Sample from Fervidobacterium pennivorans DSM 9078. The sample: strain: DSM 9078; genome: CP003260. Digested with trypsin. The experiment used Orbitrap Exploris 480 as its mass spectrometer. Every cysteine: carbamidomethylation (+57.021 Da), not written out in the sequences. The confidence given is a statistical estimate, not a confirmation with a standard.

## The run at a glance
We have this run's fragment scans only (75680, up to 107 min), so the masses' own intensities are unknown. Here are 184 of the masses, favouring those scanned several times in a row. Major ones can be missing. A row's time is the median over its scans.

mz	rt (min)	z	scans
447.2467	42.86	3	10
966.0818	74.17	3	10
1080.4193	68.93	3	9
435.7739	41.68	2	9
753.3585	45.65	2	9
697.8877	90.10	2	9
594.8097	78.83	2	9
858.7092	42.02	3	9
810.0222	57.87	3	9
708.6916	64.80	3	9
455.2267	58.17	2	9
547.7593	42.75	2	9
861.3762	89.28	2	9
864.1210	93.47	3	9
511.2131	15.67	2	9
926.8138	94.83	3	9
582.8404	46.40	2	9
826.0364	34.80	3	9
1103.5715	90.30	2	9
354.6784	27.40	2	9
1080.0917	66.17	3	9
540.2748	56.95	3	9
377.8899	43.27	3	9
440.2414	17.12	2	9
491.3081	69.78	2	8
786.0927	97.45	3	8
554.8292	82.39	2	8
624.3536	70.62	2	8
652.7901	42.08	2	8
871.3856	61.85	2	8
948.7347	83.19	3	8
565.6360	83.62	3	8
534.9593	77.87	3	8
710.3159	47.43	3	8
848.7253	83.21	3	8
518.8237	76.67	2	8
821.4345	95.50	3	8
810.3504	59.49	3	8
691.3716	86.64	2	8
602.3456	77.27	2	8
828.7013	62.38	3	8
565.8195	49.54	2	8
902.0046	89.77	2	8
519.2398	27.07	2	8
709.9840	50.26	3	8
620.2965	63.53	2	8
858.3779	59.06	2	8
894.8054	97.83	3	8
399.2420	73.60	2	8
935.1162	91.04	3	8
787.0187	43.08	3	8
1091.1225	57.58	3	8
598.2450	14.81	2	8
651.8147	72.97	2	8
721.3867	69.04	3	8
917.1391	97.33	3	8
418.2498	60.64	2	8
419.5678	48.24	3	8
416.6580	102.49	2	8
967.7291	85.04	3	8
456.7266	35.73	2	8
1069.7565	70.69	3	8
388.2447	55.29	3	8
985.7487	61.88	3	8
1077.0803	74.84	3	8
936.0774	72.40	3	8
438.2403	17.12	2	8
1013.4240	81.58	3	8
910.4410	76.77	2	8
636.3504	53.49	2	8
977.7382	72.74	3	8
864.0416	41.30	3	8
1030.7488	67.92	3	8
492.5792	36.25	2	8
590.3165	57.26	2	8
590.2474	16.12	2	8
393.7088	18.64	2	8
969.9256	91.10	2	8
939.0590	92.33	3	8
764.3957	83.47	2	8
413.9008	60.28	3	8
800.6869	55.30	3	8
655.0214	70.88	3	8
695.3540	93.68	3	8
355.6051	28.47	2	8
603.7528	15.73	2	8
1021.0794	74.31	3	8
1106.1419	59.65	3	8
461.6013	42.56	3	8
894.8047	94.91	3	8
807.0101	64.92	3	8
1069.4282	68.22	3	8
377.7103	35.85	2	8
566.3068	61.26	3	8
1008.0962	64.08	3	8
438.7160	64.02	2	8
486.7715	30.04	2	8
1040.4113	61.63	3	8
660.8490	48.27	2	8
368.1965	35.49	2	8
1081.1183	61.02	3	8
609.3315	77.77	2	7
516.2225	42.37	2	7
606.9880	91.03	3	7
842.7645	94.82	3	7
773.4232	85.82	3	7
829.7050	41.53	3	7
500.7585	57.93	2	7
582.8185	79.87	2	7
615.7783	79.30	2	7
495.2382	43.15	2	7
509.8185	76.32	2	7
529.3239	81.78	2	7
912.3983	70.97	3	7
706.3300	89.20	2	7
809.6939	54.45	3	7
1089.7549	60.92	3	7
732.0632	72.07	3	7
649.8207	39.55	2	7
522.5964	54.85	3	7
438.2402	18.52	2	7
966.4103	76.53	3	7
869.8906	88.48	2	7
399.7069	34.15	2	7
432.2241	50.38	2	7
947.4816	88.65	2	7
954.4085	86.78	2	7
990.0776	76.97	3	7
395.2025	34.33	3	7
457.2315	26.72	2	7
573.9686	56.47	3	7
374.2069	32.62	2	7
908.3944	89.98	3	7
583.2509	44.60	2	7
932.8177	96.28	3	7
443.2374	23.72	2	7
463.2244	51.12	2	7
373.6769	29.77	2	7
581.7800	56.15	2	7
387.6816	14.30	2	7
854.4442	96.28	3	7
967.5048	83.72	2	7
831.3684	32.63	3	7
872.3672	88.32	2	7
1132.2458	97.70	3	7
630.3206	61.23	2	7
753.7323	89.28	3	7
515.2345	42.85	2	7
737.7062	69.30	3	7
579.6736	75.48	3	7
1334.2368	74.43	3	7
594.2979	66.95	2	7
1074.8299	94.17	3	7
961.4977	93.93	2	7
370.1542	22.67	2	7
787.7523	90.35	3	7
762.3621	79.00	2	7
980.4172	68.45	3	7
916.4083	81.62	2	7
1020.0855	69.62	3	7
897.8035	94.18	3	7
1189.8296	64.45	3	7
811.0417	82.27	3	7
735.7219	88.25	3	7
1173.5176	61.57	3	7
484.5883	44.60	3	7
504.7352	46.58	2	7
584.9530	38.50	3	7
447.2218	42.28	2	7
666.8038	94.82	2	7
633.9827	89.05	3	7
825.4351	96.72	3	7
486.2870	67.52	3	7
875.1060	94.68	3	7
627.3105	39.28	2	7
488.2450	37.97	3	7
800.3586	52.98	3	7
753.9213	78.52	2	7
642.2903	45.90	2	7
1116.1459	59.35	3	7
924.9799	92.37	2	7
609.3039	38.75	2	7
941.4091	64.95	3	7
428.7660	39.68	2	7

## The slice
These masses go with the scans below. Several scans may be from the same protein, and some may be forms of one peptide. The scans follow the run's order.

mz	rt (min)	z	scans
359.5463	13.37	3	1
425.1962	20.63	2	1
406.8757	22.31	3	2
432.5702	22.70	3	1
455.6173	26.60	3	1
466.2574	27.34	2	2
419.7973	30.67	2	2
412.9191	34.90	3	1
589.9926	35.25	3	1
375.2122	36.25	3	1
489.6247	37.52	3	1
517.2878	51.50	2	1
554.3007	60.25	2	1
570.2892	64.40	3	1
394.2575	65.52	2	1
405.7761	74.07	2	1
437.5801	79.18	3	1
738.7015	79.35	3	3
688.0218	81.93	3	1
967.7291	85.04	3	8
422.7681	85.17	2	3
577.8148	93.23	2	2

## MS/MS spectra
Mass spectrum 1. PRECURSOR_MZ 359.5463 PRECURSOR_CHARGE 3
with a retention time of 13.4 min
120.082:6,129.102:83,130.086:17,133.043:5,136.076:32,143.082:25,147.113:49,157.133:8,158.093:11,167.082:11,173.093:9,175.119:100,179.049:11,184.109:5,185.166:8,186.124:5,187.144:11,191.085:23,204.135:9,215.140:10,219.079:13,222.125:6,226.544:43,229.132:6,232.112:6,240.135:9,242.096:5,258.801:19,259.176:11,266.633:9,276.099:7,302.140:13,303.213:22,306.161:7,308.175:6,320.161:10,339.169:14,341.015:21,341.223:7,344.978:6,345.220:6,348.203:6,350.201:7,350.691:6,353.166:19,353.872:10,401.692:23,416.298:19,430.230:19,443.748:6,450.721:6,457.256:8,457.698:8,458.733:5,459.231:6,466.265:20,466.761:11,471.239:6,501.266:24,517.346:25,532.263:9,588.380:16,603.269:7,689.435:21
Best match: KQMTATIKR
Estimated probability: 0.99
Protein: Zn-dependent hydrolase, glyoxylase (Ferpe_0601, H9UB38)
Ion assignments:
| m/z | ion |
|---|---|
| 158.093 | y1-NH3 |
| 175.119 | y1 |
| 240.135 | b2-NH3 |
| 259.176 | y4²⁺ |
| 303.213 | y2 |
| 345.220 | y6²⁺ |
| 353.872 | p-NH3³⁺ |
| 416.298 | y3 |
| 471.239 | b4-H2O |
| 517.346 | y4 |
| 588.380 | y5 |
| 689.435 | y6 |

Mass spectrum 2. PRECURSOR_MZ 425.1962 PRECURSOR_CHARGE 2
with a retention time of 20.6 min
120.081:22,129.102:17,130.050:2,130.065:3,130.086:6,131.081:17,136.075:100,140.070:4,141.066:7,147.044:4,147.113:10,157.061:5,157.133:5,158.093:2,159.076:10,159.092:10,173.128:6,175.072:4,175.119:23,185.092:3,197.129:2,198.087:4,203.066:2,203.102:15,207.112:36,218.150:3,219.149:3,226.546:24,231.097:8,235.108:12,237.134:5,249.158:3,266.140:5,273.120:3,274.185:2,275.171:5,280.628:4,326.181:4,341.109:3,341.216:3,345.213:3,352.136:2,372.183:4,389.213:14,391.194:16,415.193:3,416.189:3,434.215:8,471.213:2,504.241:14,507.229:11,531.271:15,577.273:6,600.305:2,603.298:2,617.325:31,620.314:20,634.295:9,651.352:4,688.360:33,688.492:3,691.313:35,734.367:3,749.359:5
Best match: GTGGWTDR
Estimated probability: 0.99
Protein: TIGR00725 family protein (Ferpe_1325, H9UD09)
Ion assignments:
| m/z | ion |
|---|---|
| 131.081 | a2 |
| 141.066 | b2-H2O |
| 158.093 | y1-NH3 |
| 159.076 | b2 |
| 159.092 | immonium W |
| 175.119 | y1 |
| 198.087 | b3-H2O |
| 273.120 | b4 |
| 280.628 | y4-NH3²⁺ |
| 391.194 | y3 |
| 416.189 | p-H2O²⁺ |
| 577.273 | y4 |
| 634.295 | y5 |
| 691.313 | y6 |

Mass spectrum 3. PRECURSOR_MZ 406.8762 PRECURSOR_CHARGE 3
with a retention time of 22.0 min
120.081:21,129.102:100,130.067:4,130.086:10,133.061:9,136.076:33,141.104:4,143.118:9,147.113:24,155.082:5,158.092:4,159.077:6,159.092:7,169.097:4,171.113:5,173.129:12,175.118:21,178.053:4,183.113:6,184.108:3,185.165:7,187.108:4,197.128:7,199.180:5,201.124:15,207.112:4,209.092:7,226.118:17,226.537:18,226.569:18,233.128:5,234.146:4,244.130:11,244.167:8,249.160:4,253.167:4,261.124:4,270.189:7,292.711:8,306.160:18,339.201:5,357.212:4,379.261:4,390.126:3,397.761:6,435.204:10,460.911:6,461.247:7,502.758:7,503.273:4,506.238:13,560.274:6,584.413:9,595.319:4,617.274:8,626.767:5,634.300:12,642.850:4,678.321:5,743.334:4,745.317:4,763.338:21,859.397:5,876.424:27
Best match: VDKLEQAEMR
Estimated probability: 0.99
Protein: Zn-dependent hydrolase, glyoxylase (Ferpe_0601, H9UB38)
Ion assignments:
| m/z | ion |
|---|---|
| 158.092 | y1-NH3 |
| 175.118 | y1 |
| 187.108 | a2 |
| 306.160 | y2 |
| 357.212 | DKL internal |
| 435.204 | y3 |
| 502.758 | y8²⁺ |
| 506.238 | y4 |
| 560.274 | y9²⁺ |
| 617.274 | y5-NH3 |
| 634.300 | y5 |
| 745.317 | y6-H2O |
| 763.338 | y6 |
| 859.397 | y7-NH3 |
| 876.424 | y7 |

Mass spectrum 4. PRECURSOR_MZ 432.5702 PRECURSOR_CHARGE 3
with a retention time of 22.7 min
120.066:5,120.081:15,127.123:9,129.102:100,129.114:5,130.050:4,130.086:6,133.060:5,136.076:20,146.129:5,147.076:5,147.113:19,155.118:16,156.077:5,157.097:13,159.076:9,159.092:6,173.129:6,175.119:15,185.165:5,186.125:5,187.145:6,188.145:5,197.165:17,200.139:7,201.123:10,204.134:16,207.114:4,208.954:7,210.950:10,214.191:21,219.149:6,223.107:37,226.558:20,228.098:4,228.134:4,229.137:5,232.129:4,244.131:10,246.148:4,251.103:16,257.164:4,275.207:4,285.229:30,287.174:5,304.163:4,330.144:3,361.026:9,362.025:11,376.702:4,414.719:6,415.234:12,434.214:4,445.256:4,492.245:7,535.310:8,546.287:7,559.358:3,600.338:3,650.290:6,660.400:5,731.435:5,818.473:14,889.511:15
Best match: GVSYASATNAVKK
Estimated probability: 0.99
Protein: Mn-dependent transcriptional regulator (Ferpe_0383, H9UAI0)
Ion assignments:
| m/z | ion |
|---|---|
| 129.102 | a2 |
| 130.086 | y1-NH3 |
| 136.076 | immonium Y |
| 147.113 | y1 |
| 157.097 | b2 |
| 244.131 | b3 |
| 275.207 | y2 |
| 445.256 | y9²⁺ |
| 559.358 | y5 |
| 660.400 | y6 |
| 731.435 | y7 |
| 818.473 | y8 |
| 889.511 | y9 |

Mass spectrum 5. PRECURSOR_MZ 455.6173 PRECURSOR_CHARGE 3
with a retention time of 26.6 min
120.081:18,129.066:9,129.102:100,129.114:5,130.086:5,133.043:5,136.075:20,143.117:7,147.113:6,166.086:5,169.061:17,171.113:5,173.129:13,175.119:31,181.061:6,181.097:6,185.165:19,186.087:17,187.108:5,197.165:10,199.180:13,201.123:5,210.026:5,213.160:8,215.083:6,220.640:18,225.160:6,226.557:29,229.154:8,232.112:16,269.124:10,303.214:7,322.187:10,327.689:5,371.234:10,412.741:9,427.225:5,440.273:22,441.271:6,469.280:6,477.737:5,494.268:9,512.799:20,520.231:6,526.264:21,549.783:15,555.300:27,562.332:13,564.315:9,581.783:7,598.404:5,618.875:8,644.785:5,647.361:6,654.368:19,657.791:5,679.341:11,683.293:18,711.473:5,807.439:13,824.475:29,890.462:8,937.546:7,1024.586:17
Best match: KLVSLGLVDHKR
Estimated probability: 0.99
Protein: Mn-dependent transcriptional regulator (Ferpe_0383, H9UAI0)
Ion assignments:
| m/z | ion |
|---|---|
| 129.114 | immonium R |
| 175.119 | y1 |
| 220.640 | y3²⁺ |
| 225.160 | b2-NH3 |
| 303.214 | y2 |
| 327.689 | y5²⁺ |
| 412.741 | y7²⁺ |
| 440.273 | y3 |
| 469.280 | y8²⁺ |
| 512.799 | y9²⁺ |
| 555.300 | y4 |
| 562.332 | y10²⁺ |
| 618.875 | y11²⁺ |
| 654.368 | y5 |
| 711.473 | b7 |
| 807.439 | y7-NH3 |
| 824.475 | y7 |
| 1024.586 | y9 |

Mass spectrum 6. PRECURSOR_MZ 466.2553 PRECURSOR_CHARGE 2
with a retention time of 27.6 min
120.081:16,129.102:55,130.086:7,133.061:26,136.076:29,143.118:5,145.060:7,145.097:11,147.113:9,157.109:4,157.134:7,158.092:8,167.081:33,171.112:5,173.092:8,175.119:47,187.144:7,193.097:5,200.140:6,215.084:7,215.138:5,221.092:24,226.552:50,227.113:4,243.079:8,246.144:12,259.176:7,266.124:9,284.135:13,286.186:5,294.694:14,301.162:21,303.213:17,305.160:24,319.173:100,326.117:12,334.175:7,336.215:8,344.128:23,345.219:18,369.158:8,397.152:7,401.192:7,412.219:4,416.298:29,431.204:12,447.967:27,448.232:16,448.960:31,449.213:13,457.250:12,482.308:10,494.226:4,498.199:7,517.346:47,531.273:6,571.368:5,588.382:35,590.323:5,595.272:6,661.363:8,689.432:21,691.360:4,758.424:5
Relative to scan 1, this peptide measures about 145.12 Da lighter. Recurring here: scan 1's y1, y2, y3, y4, y4²⁺, y5, y6 and y6²⁺.
Best match: [Gln->pyro-Glu]-QMTATIKR
Estimated probability: 0.99
Protein: Zn-dependent hydrolase, glyoxylase (Ferpe_0601, H9UB38)
Ion assignments:
| m/z | ion |
|---|---|
| 157.109 | y1-H2O |
| 158.092 | y1-NH3 |
| 175.119 | y1 |
| 215.084 | a2 |
| 243.079 | b2 |
| 259.176 | y4²⁺ |
| 286.186 | y2-NH3 |
| 294.694 | y5²⁺ |
| 303.213 | y2 |
| 326.117 | b3-H2O |
| 336.215 | y6-H2O²⁺ |
| 344.128 | b3 |
| 345.219 | y6²⁺ |
| 397.152 | b4-H2O |
| 416.298 | y3 |
| 457.250 | p-H2O²⁺ |
| 498.199 | b5-H2O |
| 517.346 | y4 |
| 588.382 | y5 |
| 689.432 | y6 |

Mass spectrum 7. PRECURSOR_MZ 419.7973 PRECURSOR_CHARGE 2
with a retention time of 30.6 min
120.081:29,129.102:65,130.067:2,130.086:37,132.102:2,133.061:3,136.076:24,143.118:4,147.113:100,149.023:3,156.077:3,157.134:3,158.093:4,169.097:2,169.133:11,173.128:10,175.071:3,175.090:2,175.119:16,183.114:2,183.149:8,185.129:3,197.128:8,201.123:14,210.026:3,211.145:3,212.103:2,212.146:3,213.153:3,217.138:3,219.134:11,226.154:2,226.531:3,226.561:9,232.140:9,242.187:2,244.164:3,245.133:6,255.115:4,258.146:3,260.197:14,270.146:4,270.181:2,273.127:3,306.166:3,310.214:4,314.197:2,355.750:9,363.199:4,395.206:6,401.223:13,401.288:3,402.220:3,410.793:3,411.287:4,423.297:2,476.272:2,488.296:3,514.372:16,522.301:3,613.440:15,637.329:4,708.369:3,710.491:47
Best match: KPVILLR
Estimated probability: 0.99
Protein: TIGR00725 family protein (Ferpe_1325, H9UD09)
Ion assignments:
| m/z | ion |
|---|---|
| 158.093 | y1-NH3 |
| 175.119 | y1 |
| 211.145 | b4-NH3²⁺ |
| 226.154 | b2 |
| 310.214 | PVI internal |
| 355.750 | y6²⁺ |
| 401.288 | y3 |
| 410.793 | p-H2O²⁺ |
| 411.287 | p-NH3²⁺ |
| 423.297 | PVIL internal |
| 514.372 | y4 |
| 613.440 | y5 |
| 710.491 | y6 |

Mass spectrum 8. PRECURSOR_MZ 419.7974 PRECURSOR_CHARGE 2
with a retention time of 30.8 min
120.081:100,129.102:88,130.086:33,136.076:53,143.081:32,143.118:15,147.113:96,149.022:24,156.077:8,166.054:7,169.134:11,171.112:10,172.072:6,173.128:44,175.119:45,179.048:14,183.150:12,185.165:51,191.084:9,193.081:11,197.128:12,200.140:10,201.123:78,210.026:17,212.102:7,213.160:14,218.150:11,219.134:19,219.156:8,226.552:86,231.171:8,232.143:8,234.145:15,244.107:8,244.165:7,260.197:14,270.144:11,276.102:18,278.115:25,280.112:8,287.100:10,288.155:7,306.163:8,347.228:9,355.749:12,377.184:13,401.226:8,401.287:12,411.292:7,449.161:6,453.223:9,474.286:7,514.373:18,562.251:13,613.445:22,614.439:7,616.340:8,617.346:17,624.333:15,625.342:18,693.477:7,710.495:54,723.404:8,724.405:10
The same precursor as scan 7 and at about the same time. The peaks in common include that scan's y1, y3, y4, y5, y6 and y6²⁺.
Best match: KPVILLR
Estimated probability: 0.90
Protein: TIGR00725 family protein (Ferpe_1325, H9UD09)
Ion assignments:
| m/z | ion |
|---|---|
| 175.119 | y1 |
| 355.749 | y6²⁺ |
| 401.287 | y3 |
| 411.292 | p-NH3²⁺ |
| 514.373 | y4 |
| 613.445 | y5 |
| 693.477 | y6-NH3 |
| 710.495 | y6 |

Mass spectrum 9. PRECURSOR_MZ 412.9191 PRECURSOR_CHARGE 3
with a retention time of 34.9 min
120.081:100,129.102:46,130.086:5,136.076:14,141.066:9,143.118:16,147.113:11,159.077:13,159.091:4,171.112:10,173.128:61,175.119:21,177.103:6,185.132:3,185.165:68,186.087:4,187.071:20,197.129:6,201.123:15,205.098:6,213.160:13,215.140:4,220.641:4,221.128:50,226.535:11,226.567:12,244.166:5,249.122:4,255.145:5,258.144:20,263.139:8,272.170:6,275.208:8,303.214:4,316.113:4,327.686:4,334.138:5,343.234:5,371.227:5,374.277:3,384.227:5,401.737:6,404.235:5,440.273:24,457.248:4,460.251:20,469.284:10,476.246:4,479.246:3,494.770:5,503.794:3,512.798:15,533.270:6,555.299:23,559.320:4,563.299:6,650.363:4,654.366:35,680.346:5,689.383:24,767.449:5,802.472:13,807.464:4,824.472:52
Compared with scan 5, the neutral mass is about 128.09 Da lighter. The peaks in common include scan 5's y3, y3²⁺, y4, y5, y5²⁺, y7, y8²⁺ and y9²⁺.
Best match: LVSLGLVDHKR
Estimated probability: 0.99
Protein: Mn-dependent transcriptional regulator (Ferpe_0383, H9UAI0)
Ion assignments:
| m/z | ion |
|---|---|
| 175.119 | y1 |
| 185.165 | a2 |
| 213.160 | b2 |
| 220.641 | y3²⁺ |
| 258.144 | SLG internal |
| 303.214 | y2 |
| 327.686 | y5²⁺ |
| 371.227 | SLGL internal |
| 384.227 | y6²⁺ |
| 440.273 | y3 |
| 469.284 | y8²⁺ |
| 503.794 | y9-H2O²⁺ |
| 512.798 | y9²⁺ |
| 555.299 | y4 |
| 654.366 | y5 |
| 767.449 | y6 |
| 824.472 | y7 |

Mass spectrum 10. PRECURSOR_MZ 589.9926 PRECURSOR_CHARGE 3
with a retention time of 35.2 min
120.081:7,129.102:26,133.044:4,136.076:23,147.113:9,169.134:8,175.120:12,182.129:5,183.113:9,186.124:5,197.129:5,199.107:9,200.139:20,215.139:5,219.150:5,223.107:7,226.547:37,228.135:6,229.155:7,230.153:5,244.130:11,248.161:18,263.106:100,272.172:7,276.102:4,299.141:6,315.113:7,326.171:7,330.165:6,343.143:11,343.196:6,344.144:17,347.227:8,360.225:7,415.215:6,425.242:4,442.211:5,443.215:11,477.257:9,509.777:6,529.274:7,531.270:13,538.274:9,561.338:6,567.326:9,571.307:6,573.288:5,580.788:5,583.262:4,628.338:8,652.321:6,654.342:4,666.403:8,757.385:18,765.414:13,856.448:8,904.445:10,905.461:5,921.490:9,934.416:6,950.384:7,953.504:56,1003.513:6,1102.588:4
Best match: NGKPAVVVVSYDKYTK
Estimated probability: 0.90
Protein: Antitoxin (Ferpe_0413, H9UAL0)
Ion assignments:
| m/z | ion |
|---|---|
| 129.102 | y1-H2O |
| 136.076 | immonium Y |
| 147.113 | y1 |
| 230.153 | y2-H2O |
| 248.161 | y2 |
| 272.172 | a3 |
| 567.326 | b6 |
| 654.342 | y5 |
| 666.403 | b7 |
| 904.445 | y7 |
| 1003.513 | y8 |
| 1102.588 | y9 |

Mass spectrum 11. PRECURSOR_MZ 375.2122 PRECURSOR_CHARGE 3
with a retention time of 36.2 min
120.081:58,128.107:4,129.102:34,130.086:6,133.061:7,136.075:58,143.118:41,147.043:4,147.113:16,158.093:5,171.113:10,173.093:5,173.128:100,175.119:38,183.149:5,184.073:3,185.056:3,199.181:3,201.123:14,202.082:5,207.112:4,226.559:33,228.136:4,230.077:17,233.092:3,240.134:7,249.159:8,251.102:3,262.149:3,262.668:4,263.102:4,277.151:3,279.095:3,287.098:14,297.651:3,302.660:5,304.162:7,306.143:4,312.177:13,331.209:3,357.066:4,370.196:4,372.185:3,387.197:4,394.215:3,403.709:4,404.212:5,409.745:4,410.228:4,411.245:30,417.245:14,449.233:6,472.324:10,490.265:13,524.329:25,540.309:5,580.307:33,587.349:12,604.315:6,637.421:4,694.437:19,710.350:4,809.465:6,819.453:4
Best match: SINDGLIVHR
Estimated probability: 0.99
Protein: UvrD/REP helicase (Ferpe_1734, H9UE44)
Ion assignments:
| m/z | ion |
|---|---|
| 158.093 | y1-NH3 |
| 173.128 | a2 |
| 175.119 | y1 |
| 201.123 | b2 |
| 262.668 | y4²⁺ |
| 287.098 | NDG internal |
| 312.177 | y2 |
| 394.215 | y3-NH3 |
| 411.245 | y3 |
| 524.329 | y4 |
| 694.437 | y6 |
| 809.465 | y7 |

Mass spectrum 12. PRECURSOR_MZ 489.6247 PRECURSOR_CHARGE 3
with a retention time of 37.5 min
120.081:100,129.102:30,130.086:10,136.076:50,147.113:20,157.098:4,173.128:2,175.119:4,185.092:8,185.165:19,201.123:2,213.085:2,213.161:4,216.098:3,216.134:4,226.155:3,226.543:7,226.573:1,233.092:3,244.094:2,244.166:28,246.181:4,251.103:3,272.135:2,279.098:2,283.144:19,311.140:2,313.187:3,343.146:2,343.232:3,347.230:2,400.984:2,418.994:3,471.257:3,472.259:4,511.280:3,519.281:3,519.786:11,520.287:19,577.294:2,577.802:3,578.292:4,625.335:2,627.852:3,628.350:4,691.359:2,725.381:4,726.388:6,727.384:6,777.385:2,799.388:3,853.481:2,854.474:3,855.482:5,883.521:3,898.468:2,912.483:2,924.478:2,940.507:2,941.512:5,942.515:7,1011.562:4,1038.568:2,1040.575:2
Best match: LVNEKGQELIVPK
Estimated probability: 0.99
Protein: UvrD/REP helicase (Ferpe_1734, H9UE44)
Ion assignments:
| m/z | ion |
|---|---|
| 129.102 | y1-H2O |
| 130.086 | y1-NH3 |
| 147.113 | y1 |
| 185.165 | a2 |
| 213.161 | b2 |
| 226.155 | y2-H2O |
| 244.166 | y2 |
| 343.232 | y3 |
| 471.257 | VNEK internal |
| 627.852 | y11²⁺ |
| 628.350 | y11²⁺+i |
| 883.521 | y8 |
| 898.468 | b8 |
| 1011.562 | b9 |
Probably mixed in: FYDPSKTNYTVK (3+, m/z 488.24): y2 246.181, b2 311.140, y3 347.230, y6 725.381, y7 853.481, y8 940.507

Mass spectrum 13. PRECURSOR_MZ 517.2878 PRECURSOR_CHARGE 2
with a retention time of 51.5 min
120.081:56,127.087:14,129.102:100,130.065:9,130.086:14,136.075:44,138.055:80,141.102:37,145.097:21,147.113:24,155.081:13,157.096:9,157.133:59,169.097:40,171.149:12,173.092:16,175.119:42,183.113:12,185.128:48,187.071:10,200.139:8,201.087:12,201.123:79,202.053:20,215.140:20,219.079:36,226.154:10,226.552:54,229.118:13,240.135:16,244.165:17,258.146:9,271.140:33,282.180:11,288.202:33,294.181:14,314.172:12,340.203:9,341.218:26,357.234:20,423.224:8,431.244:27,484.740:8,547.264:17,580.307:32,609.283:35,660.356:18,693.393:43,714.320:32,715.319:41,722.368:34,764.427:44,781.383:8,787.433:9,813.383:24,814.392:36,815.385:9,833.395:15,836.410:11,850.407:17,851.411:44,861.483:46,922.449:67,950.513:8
Best match: ATPALYEIR
Estimated probability: 0.99
Protein: Lecithin:cholesterol acyltransferase (Ferpe_1219, H9UCR4)
Ion assignments:
| m/z | ion |
|---|---|
| 136.075 | immonium Y |
| 145.097 | a2 |
| 155.081 | b2-H2O |
| 173.092 | b2 |
| 175.119 | y1 |
| 282.180 | PAL internal |
| 288.202 | y2 |
| 431.244 | y7²⁺ |
| 580.307 | y4 |
| 693.393 | y5 |
| 764.427 | y6 |
| 861.483 | y7 |

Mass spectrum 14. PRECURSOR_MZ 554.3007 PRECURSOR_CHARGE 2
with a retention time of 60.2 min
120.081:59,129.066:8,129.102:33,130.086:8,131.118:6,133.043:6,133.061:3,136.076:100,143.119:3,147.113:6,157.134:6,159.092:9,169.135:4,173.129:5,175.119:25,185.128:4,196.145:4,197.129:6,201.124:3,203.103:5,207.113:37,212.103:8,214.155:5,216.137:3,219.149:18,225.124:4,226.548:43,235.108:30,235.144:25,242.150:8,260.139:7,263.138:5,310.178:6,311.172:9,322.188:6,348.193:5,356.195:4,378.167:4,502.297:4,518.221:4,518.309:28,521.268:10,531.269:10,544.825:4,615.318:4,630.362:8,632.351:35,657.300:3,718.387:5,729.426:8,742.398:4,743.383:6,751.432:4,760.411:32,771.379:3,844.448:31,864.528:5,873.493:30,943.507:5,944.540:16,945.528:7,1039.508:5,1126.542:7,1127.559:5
Best match: YALQNPVFR
Estimated probability: 0.99
Protein: Lecithin:cholesterol acyltransferase (Ferpe_1219, H9UCR4)
Ion assignments:
| m/z | ion |
|---|---|
| 120.081 | immonium F |
| 136.076 | immonium Y |
| 157.134 | AL-CO internal |
| 169.135 | PV-CO internal |
| 175.119 | y1 |
| 185.128 | AL internal |
| 197.129 | PV internal |
| 207.113 | a2 |
| 212.103 | NP internal |
| 214.155 | LQ-CO internal |
| 235.108 | b2 |
| 242.150 | LQ internal |
| 311.172 | NPV internal |
| 322.188 | y2 |
| 348.193 | b3 |
| 356.195 | LQN internal |
| 518.309 | y4 |
| 615.318 | y5-NH3 |
| 632.351 | y5 |
| 743.383 | y6-NH3 |
| 760.411 | y6 |
| 873.493 | y7 |
| 944.540 | y8 |

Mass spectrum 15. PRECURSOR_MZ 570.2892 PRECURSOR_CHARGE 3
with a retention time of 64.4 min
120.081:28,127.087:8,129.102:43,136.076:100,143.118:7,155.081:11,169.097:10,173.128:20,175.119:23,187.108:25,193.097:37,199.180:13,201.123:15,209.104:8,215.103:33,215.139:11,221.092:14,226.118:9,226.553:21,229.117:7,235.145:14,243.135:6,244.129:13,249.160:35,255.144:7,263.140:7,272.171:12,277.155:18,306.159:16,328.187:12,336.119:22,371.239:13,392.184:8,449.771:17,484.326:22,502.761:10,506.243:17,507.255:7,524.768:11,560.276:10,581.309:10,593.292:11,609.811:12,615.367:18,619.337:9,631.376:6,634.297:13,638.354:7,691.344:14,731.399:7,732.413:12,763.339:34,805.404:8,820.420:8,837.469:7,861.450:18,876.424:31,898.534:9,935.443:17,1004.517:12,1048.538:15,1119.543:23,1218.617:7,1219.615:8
Against scan 3, the neutral mass is about 490.24 Da heavier. The peaks in common include that scan's y1, y2, y4, y5, y6, y7, y8²⁺ and y9²⁺.
Best match: VDLYVDKLEQAEMR
Estimated probability: 0.99
Protein: Zn-dependent hydrolase, glyoxylase (Ferpe_0601, H9UB38)
Ion assignments:
| m/z | ion |
|---|---|
| 136.076 | immonium Y |
| 175.119 | y1 |
| 187.108 | a2 |
| 215.103 | b2 |
| 306.159 | y2 |
| 328.187 | b3 |
| 392.184 | DLY internal |
| 502.761 | y8²⁺ |
| 506.243 | y4 |
| 560.276 | y9²⁺ |
| 609.811 | y10²⁺ |
| 634.297 | y5 |
| 691.344 | y11²⁺ |
| 763.339 | y6 |
| 805.404 | y13²⁺ |
| 876.424 | y7 |
| 1004.517 | y8 |
| 1119.543 | y9 |
| 1218.617 | y10 |
| 1219.615 | y10+i |

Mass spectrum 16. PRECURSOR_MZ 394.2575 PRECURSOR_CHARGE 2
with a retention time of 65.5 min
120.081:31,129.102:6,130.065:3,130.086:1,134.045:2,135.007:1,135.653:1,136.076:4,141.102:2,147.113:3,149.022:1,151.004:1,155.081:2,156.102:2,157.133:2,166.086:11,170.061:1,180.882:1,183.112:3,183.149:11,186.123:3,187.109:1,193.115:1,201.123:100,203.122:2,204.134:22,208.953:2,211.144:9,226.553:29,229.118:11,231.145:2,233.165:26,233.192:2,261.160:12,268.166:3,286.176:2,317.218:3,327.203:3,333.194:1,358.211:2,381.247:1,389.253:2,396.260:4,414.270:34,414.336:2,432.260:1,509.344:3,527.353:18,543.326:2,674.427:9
Best match: IFLPIGK
Estimated probability: 0.99
Protein: UvrD/REP helicase (Ferpe_1734, H9UE44)
Ion assignments:
| m/z | ion |
|---|---|
| 120.081 | immonium F |
| 129.102 | y1-H2O |
| 130.086 | y1-NH3 |
| 147.113 | y1 |
| 186.123 | y2-H2O |
| 187.109 | y2-NH3 |
| 204.134 | y2 |
| 233.165 | a2 |
| 261.160 | b2 |
| 268.166 | PIG internal |
| 317.218 | y3 |
| 358.211 | FLP internal |
| 381.247 | LPIG internal |
| 396.260 | y4-H2O |
| 414.270 | y4 |
| 527.353 | y5 |
| 674.427 | y6 |

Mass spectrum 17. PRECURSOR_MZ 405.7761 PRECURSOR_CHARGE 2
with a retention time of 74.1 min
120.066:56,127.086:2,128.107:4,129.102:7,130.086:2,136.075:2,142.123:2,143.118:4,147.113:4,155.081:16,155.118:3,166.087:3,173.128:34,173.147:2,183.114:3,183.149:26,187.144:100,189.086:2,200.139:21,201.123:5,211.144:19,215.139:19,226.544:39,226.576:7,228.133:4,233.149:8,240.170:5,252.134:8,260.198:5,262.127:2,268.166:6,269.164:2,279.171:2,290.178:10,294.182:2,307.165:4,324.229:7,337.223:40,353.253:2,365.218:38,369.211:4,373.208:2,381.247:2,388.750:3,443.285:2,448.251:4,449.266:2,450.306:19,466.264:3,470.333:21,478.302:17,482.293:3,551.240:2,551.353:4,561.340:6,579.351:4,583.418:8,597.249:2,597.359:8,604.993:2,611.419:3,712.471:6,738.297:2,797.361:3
Best match: NLLPLLK
Estimated probability: 0.85
Protein: UvrD/REP helicase (Ferpe_1734, H9UE44)
Ion assignments:
| m/z | ion |
|---|---|
| 129.102 | y1-H2O |
| 130.086 | y1-NH3 |
| 147.113 | y1 |
| 200.139 | a2 |
| 228.133 | b2 |
| 260.198 | y2 |
| 470.333 | y4 |
| 551.353 | b5 |
| 583.418 | y5 |

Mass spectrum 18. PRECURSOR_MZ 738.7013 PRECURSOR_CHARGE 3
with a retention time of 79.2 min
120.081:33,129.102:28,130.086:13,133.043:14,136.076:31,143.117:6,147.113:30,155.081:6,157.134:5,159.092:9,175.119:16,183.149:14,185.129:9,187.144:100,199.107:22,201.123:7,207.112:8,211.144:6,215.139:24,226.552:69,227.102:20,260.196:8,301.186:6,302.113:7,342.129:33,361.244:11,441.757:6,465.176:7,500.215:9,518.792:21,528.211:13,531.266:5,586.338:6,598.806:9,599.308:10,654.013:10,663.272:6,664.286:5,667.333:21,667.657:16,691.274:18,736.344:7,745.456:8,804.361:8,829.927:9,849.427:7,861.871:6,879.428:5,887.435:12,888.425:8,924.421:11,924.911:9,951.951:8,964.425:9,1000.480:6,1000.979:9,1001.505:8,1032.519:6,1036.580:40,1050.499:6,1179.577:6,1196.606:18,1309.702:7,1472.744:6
Best match: TLPEDWYICPGHGDIVTIK
Estimated probability: 0.99
Protein: Zn-dependent hydrolase, glyoxylase (Ferpe_0601, H9UB38)
Ion assignments:
| m/z | ion |
|---|---|
| 129.102 | y1-H2O |
| 130.086 | y1-NH3 |
| 133.043 | immonium C(cam) |
| 136.076 | immonium Y |
| 147.113 | y1 |
| 155.081 | PG internal |
| 159.092 | immonium W |
| 183.149 | LP-CO internal |
| 187.144 | a2 |
| 199.107 | PE-CO internal |
| 201.123 | VT internal |
| 211.144 | LP internal |
| 215.139 | b2 |
| 227.102 | PE internal |
| 260.196 | y2 |
| 302.113 | DW internal |
| 342.129 | PED internal |
| 361.244 | y3 |
| 441.757 | y8²⁺ |
| 465.176 | DWY internal |
| 518.792 | y10²⁺ |
| 528.211 | PEDW internal |
| 598.806 | y11²⁺ |
| 599.308 | y11²⁺+i |
| 691.274 | PEDWY internal |
| 804.361 | PEDWYI internal |
| 829.927 | y14²⁺ |
| 887.435 | y15²⁺ |
| 951.951 | y16²⁺ |
| 1000.480 | y17²⁺ |
| 1000.979 | y17²⁺+i |
| 1036.580 | y10 |
| 1179.577 | y11-NH3 |
| 1196.606 | y11 |
| 1309.702 | y12 |
| 1472.744 | y13 |

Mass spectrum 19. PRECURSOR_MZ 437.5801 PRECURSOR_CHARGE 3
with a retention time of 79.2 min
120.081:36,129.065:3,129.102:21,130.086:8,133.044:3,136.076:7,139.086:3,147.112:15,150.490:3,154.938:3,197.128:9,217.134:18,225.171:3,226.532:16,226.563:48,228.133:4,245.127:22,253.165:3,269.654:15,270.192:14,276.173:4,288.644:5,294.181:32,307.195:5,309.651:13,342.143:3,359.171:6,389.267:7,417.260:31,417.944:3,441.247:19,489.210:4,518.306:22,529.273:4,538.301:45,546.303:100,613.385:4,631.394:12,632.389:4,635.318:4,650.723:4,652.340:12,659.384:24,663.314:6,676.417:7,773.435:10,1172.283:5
Best match: RLFEINPFFK
Estimated probability: 0.99
Protein: Zn-dependent hydrolase, glyoxylase (Ferpe_0601, H9UB38)
Ion assignments:
| m/z | ion |
|---|---|
| 120.081 | immonium F |
| 129.102 | y1-H2O |
| 130.086 | y1-NH3 |
| 147.112 | y1 |
| 217.134 | PF-CO internal |
| 228.133 | IN internal |
| 245.127 | PF internal |
| 253.165 | b2-NH3 |
| 269.654 | y4²⁺ |
| 270.192 | b2 |
| 276.173 | y2-H2O |
| 294.181 | y2 |
| 359.171 | NPF internal |
| 389.267 | a3 |
| 417.260 | b3 |
| 441.247 | y3 |
| 518.306 | a4 |
| 529.273 | b4-NH3 |
| 538.301 | y4 |
| 546.303 | b4 |
| 631.394 | a5 |
| 635.318 | y5-NH3 |
| 652.340 | y5 |
| 659.384 | b5 |
| 773.435 | b6 |

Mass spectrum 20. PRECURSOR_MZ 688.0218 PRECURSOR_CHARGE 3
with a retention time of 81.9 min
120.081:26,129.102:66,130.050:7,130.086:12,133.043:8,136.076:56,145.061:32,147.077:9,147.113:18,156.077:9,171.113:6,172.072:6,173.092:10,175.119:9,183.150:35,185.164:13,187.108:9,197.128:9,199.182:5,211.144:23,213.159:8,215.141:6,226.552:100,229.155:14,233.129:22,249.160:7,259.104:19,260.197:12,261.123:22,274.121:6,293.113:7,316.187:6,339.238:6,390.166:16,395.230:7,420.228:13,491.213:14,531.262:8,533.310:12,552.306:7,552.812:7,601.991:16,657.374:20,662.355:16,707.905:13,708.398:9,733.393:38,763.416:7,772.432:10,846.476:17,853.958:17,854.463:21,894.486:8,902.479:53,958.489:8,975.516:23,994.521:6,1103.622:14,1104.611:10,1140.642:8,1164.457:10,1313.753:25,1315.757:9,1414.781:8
Best match: SGNPYETPIKEIAELCLK
Estimated probability: 0.99
Protein: TIGR00725 family protein (Ferpe_1325, H9UD09)
Ion assignments:
| m/z | ion |
|---|---|
| 129.102 | y1-H2O |
| 130.086 | y1-NH3 |
| 133.043 | immonium C(cam) |
| 136.076 | immonium Y |
| 145.061 | b2 |
| 147.113 | y1 |
| 172.072 | GN internal |
| 183.150 | PI-CO internal |
| 211.144 | PI internal |
| 233.129 | PY-CO internal |
| 259.104 | b3 |
| 260.197 | y2 |
| 261.123 | PY internal |
| 274.121 | LC internal |
| 293.113 | YE internal |
| 339.238 | PIK internal |
| 390.166 | PYE internal |
| 420.228 | y3 |
| 491.213 | PYET internal |
| 533.310 | y4 |
| 552.306 | y9²⁺ |
| 552.812 | y9²⁺+i |
| 601.991 | y15³⁺ |
| 657.374 | y11²⁺ |
| 662.355 | y5 |
| 707.905 | y12²⁺ |
| 733.393 | y6 |
| 763.416 | y13-H2O²⁺ |
| 772.432 | y13²⁺ |
| 846.476 | y7 |
| 853.958 | y14²⁺ |
| 854.463 | y14²⁺+i |
| 902.479 | y15²⁺ |
| 958.489 | b17²⁺ |
| 975.516 | y8 |
| 1103.622 | y9 |
| 1313.753 | y11 |
| 1414.781 | y12 |

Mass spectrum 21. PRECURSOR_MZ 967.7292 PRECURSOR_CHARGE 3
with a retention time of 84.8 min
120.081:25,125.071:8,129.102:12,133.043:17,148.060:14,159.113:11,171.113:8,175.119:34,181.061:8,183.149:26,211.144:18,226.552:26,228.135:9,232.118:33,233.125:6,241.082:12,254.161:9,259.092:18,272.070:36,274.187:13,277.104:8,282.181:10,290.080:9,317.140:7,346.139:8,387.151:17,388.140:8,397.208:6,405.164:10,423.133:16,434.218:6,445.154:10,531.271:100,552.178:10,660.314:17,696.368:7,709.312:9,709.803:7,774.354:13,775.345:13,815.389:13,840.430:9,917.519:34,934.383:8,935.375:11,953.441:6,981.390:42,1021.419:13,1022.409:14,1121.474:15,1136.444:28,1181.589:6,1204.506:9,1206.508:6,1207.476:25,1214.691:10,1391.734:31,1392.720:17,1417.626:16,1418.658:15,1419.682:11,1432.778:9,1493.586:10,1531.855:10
Best match: not identified

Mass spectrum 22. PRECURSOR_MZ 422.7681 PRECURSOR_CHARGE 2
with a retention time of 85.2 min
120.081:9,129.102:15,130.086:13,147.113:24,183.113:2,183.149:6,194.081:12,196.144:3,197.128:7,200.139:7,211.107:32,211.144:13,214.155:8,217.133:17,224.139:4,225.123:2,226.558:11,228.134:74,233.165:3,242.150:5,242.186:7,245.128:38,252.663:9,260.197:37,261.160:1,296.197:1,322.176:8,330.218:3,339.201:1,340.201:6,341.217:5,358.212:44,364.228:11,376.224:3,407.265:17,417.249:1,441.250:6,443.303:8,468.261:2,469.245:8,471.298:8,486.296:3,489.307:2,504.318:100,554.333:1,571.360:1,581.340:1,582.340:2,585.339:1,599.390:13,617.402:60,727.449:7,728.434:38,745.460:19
Best match: unidentified

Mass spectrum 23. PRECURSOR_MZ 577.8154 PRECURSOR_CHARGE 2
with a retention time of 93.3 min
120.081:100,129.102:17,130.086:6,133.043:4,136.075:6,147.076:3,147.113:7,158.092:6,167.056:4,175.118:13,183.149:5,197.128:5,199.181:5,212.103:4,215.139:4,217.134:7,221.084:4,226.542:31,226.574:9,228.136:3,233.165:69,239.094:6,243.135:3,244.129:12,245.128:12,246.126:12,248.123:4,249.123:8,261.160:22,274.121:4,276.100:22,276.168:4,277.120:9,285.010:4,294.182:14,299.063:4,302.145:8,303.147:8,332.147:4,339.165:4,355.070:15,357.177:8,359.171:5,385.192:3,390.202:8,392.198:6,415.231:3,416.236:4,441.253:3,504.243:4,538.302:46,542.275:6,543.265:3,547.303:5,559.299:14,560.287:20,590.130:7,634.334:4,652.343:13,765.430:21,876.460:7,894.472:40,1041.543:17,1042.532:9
Against scan 19, the neutral mass is about 156.10 Da lighter. Recurring here: scan 19's y1, y2, y3, y4 and y5. Moved by the same mass: that scan's b3 to 261.160 (b2 here), b4 to 390.202 (b3 here).
Best match: LFEINPFFK
Estimated probability: 0.99
Protein: Zn-dependent hydrolase, glyoxylase (Ferpe_0601, H9UB38)
Ion assignments:
| m/z | ion |
|---|---|
| 120.081 | immonium F |
| 129.102 | y1-H2O |
| 130.086 | y1-NH3 |
| 147.113 | y1 |
| 212.103 | NP internal |
| 215.139 | EI-CO internal |
| 217.134 | PF-CO internal |
| 228.136 | IN internal |
| 233.165 | a2 |
| 243.135 | EI internal |
| 245.128 | PF internal |
| 249.123 | FE-CO internal |
| 261.160 | b2 |
| 276.168 | y2-H2O |
| 277.120 | FE internal |
| 294.182 | y2 |
| 339.165 | EIN-H2O internal |
| 357.177 | EIN internal |
| 359.171 | NPF internal |
| 390.202 | b3 |
| 392.198 | PFF internal |
| 441.253 | y3 |
| 504.243 | FEIN internal |
| 538.302 | y4 |
| 652.343 | y5 |
| 765.430 | y6 |
| 876.460 | y7-H2O |
| 894.472 | y7 |
| 1041.543 | y8 |

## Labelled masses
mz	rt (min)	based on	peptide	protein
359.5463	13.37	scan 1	KQMTATIKR	Zn-dependent hydrolase, glyoxylase (H9UB38)
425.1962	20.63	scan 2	GTGGWTDR	TIGR00725 family protein (H9UD09)
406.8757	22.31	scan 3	VDKLEQAEMR	Zn-dependent hydrolase, glyoxylase (H9UB38)
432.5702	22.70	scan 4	GVSYASATNAVKK	Mn-dependent transcriptional regulator (H9UAI0)
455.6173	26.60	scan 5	KLVSLGLVDHKR	Mn-dependent transcriptional regulator (H9UAI0)
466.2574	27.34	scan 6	[Gln->pyro-Glu]-QMTATIKR	Zn-dependent hydrolase, glyoxylase (H9UB38)
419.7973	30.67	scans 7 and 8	KPVILLR	TIGR00725 family protein (H9UD09)
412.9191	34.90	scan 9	LVSLGLVDHKR	Mn-dependent transcriptional regulator (H9UAI0)
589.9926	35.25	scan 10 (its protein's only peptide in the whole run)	NGKPAVVVVSYDKYTK	Antitoxin (H9UAL0) (rests on one peptide)
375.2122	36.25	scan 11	SINDGLIVHR	UvrD/REP helicase (H9UE44)
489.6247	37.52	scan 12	LVNEKGQELIVPK	UvrD/REP helicase (H9UE44)
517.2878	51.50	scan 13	ATPALYEIR	Lecithin:cholesterol acyltransferase (H9UCR4)
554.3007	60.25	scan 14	YALQNPVFR	Lecithin:cholesterol acyltransferase (H9UCR4)
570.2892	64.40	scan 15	VDLYVDKLEQAEMR	Zn-dependent hydrolase, glyoxylase (H9UB38)
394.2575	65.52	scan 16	IFLPIGK	UvrD/REP helicase (H9UE44)
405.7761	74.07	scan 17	NLLPLLK	UvrD/REP helicase (H9UE44)
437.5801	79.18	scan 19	RLFEINPFFK	Zn-dependent hydrolase, glyoxylase (H9UB38)
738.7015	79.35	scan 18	TLPEDWYICPGHGDIVTIK	Zn-dependent hydrolase, glyoxylase (H9UB38)
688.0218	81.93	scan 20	SGNPYETPIKEIAELCLK	TIGR00725 family protein (H9UD09)
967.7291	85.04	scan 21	unlabelled	-
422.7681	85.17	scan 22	unlabelled	-
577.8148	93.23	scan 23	LFEINPFFK	Zn-dependent hydrolase, glyoxylase (H9UB38)

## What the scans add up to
- Scans 1, 3, 6, 15, 18, 19 and 23: 7 peptides of Zn-dependent hydrolase, glyoxylase (Ferpe_0601, H9UB38). These scans cover residues 148-170 and 177-205 of its 205 residues.
- Scans 2, 7, 8 and 20: 3 peptides of TIGR00725 family protein (Ferpe_1325, H9UD09). These scans cover residues 15-32 and 126-140 of its 177 residues.
- Scans 4, 5 and 9: 3 peptides of Mn-dependent transcriptional regulator (Ferpe_0383, H9UAI0). These scans cover residues 47-70 of its 177 residues.
- Scans 11, 12, 16 and 17: 4 peptides of UvrD/REP helicase (Ferpe_1734, H9UE44). These scans cover residues 782-791, 846-852, 1021-1027 and 1078-1090 of its 1127 residues.
- Scans 13 and 14: 2 peptides of Lecithin:cholesterol acyltransferase (Ferpe_1219, H9UCR4). These scans cover residues 180-188 and 281-289 of its 466 residues.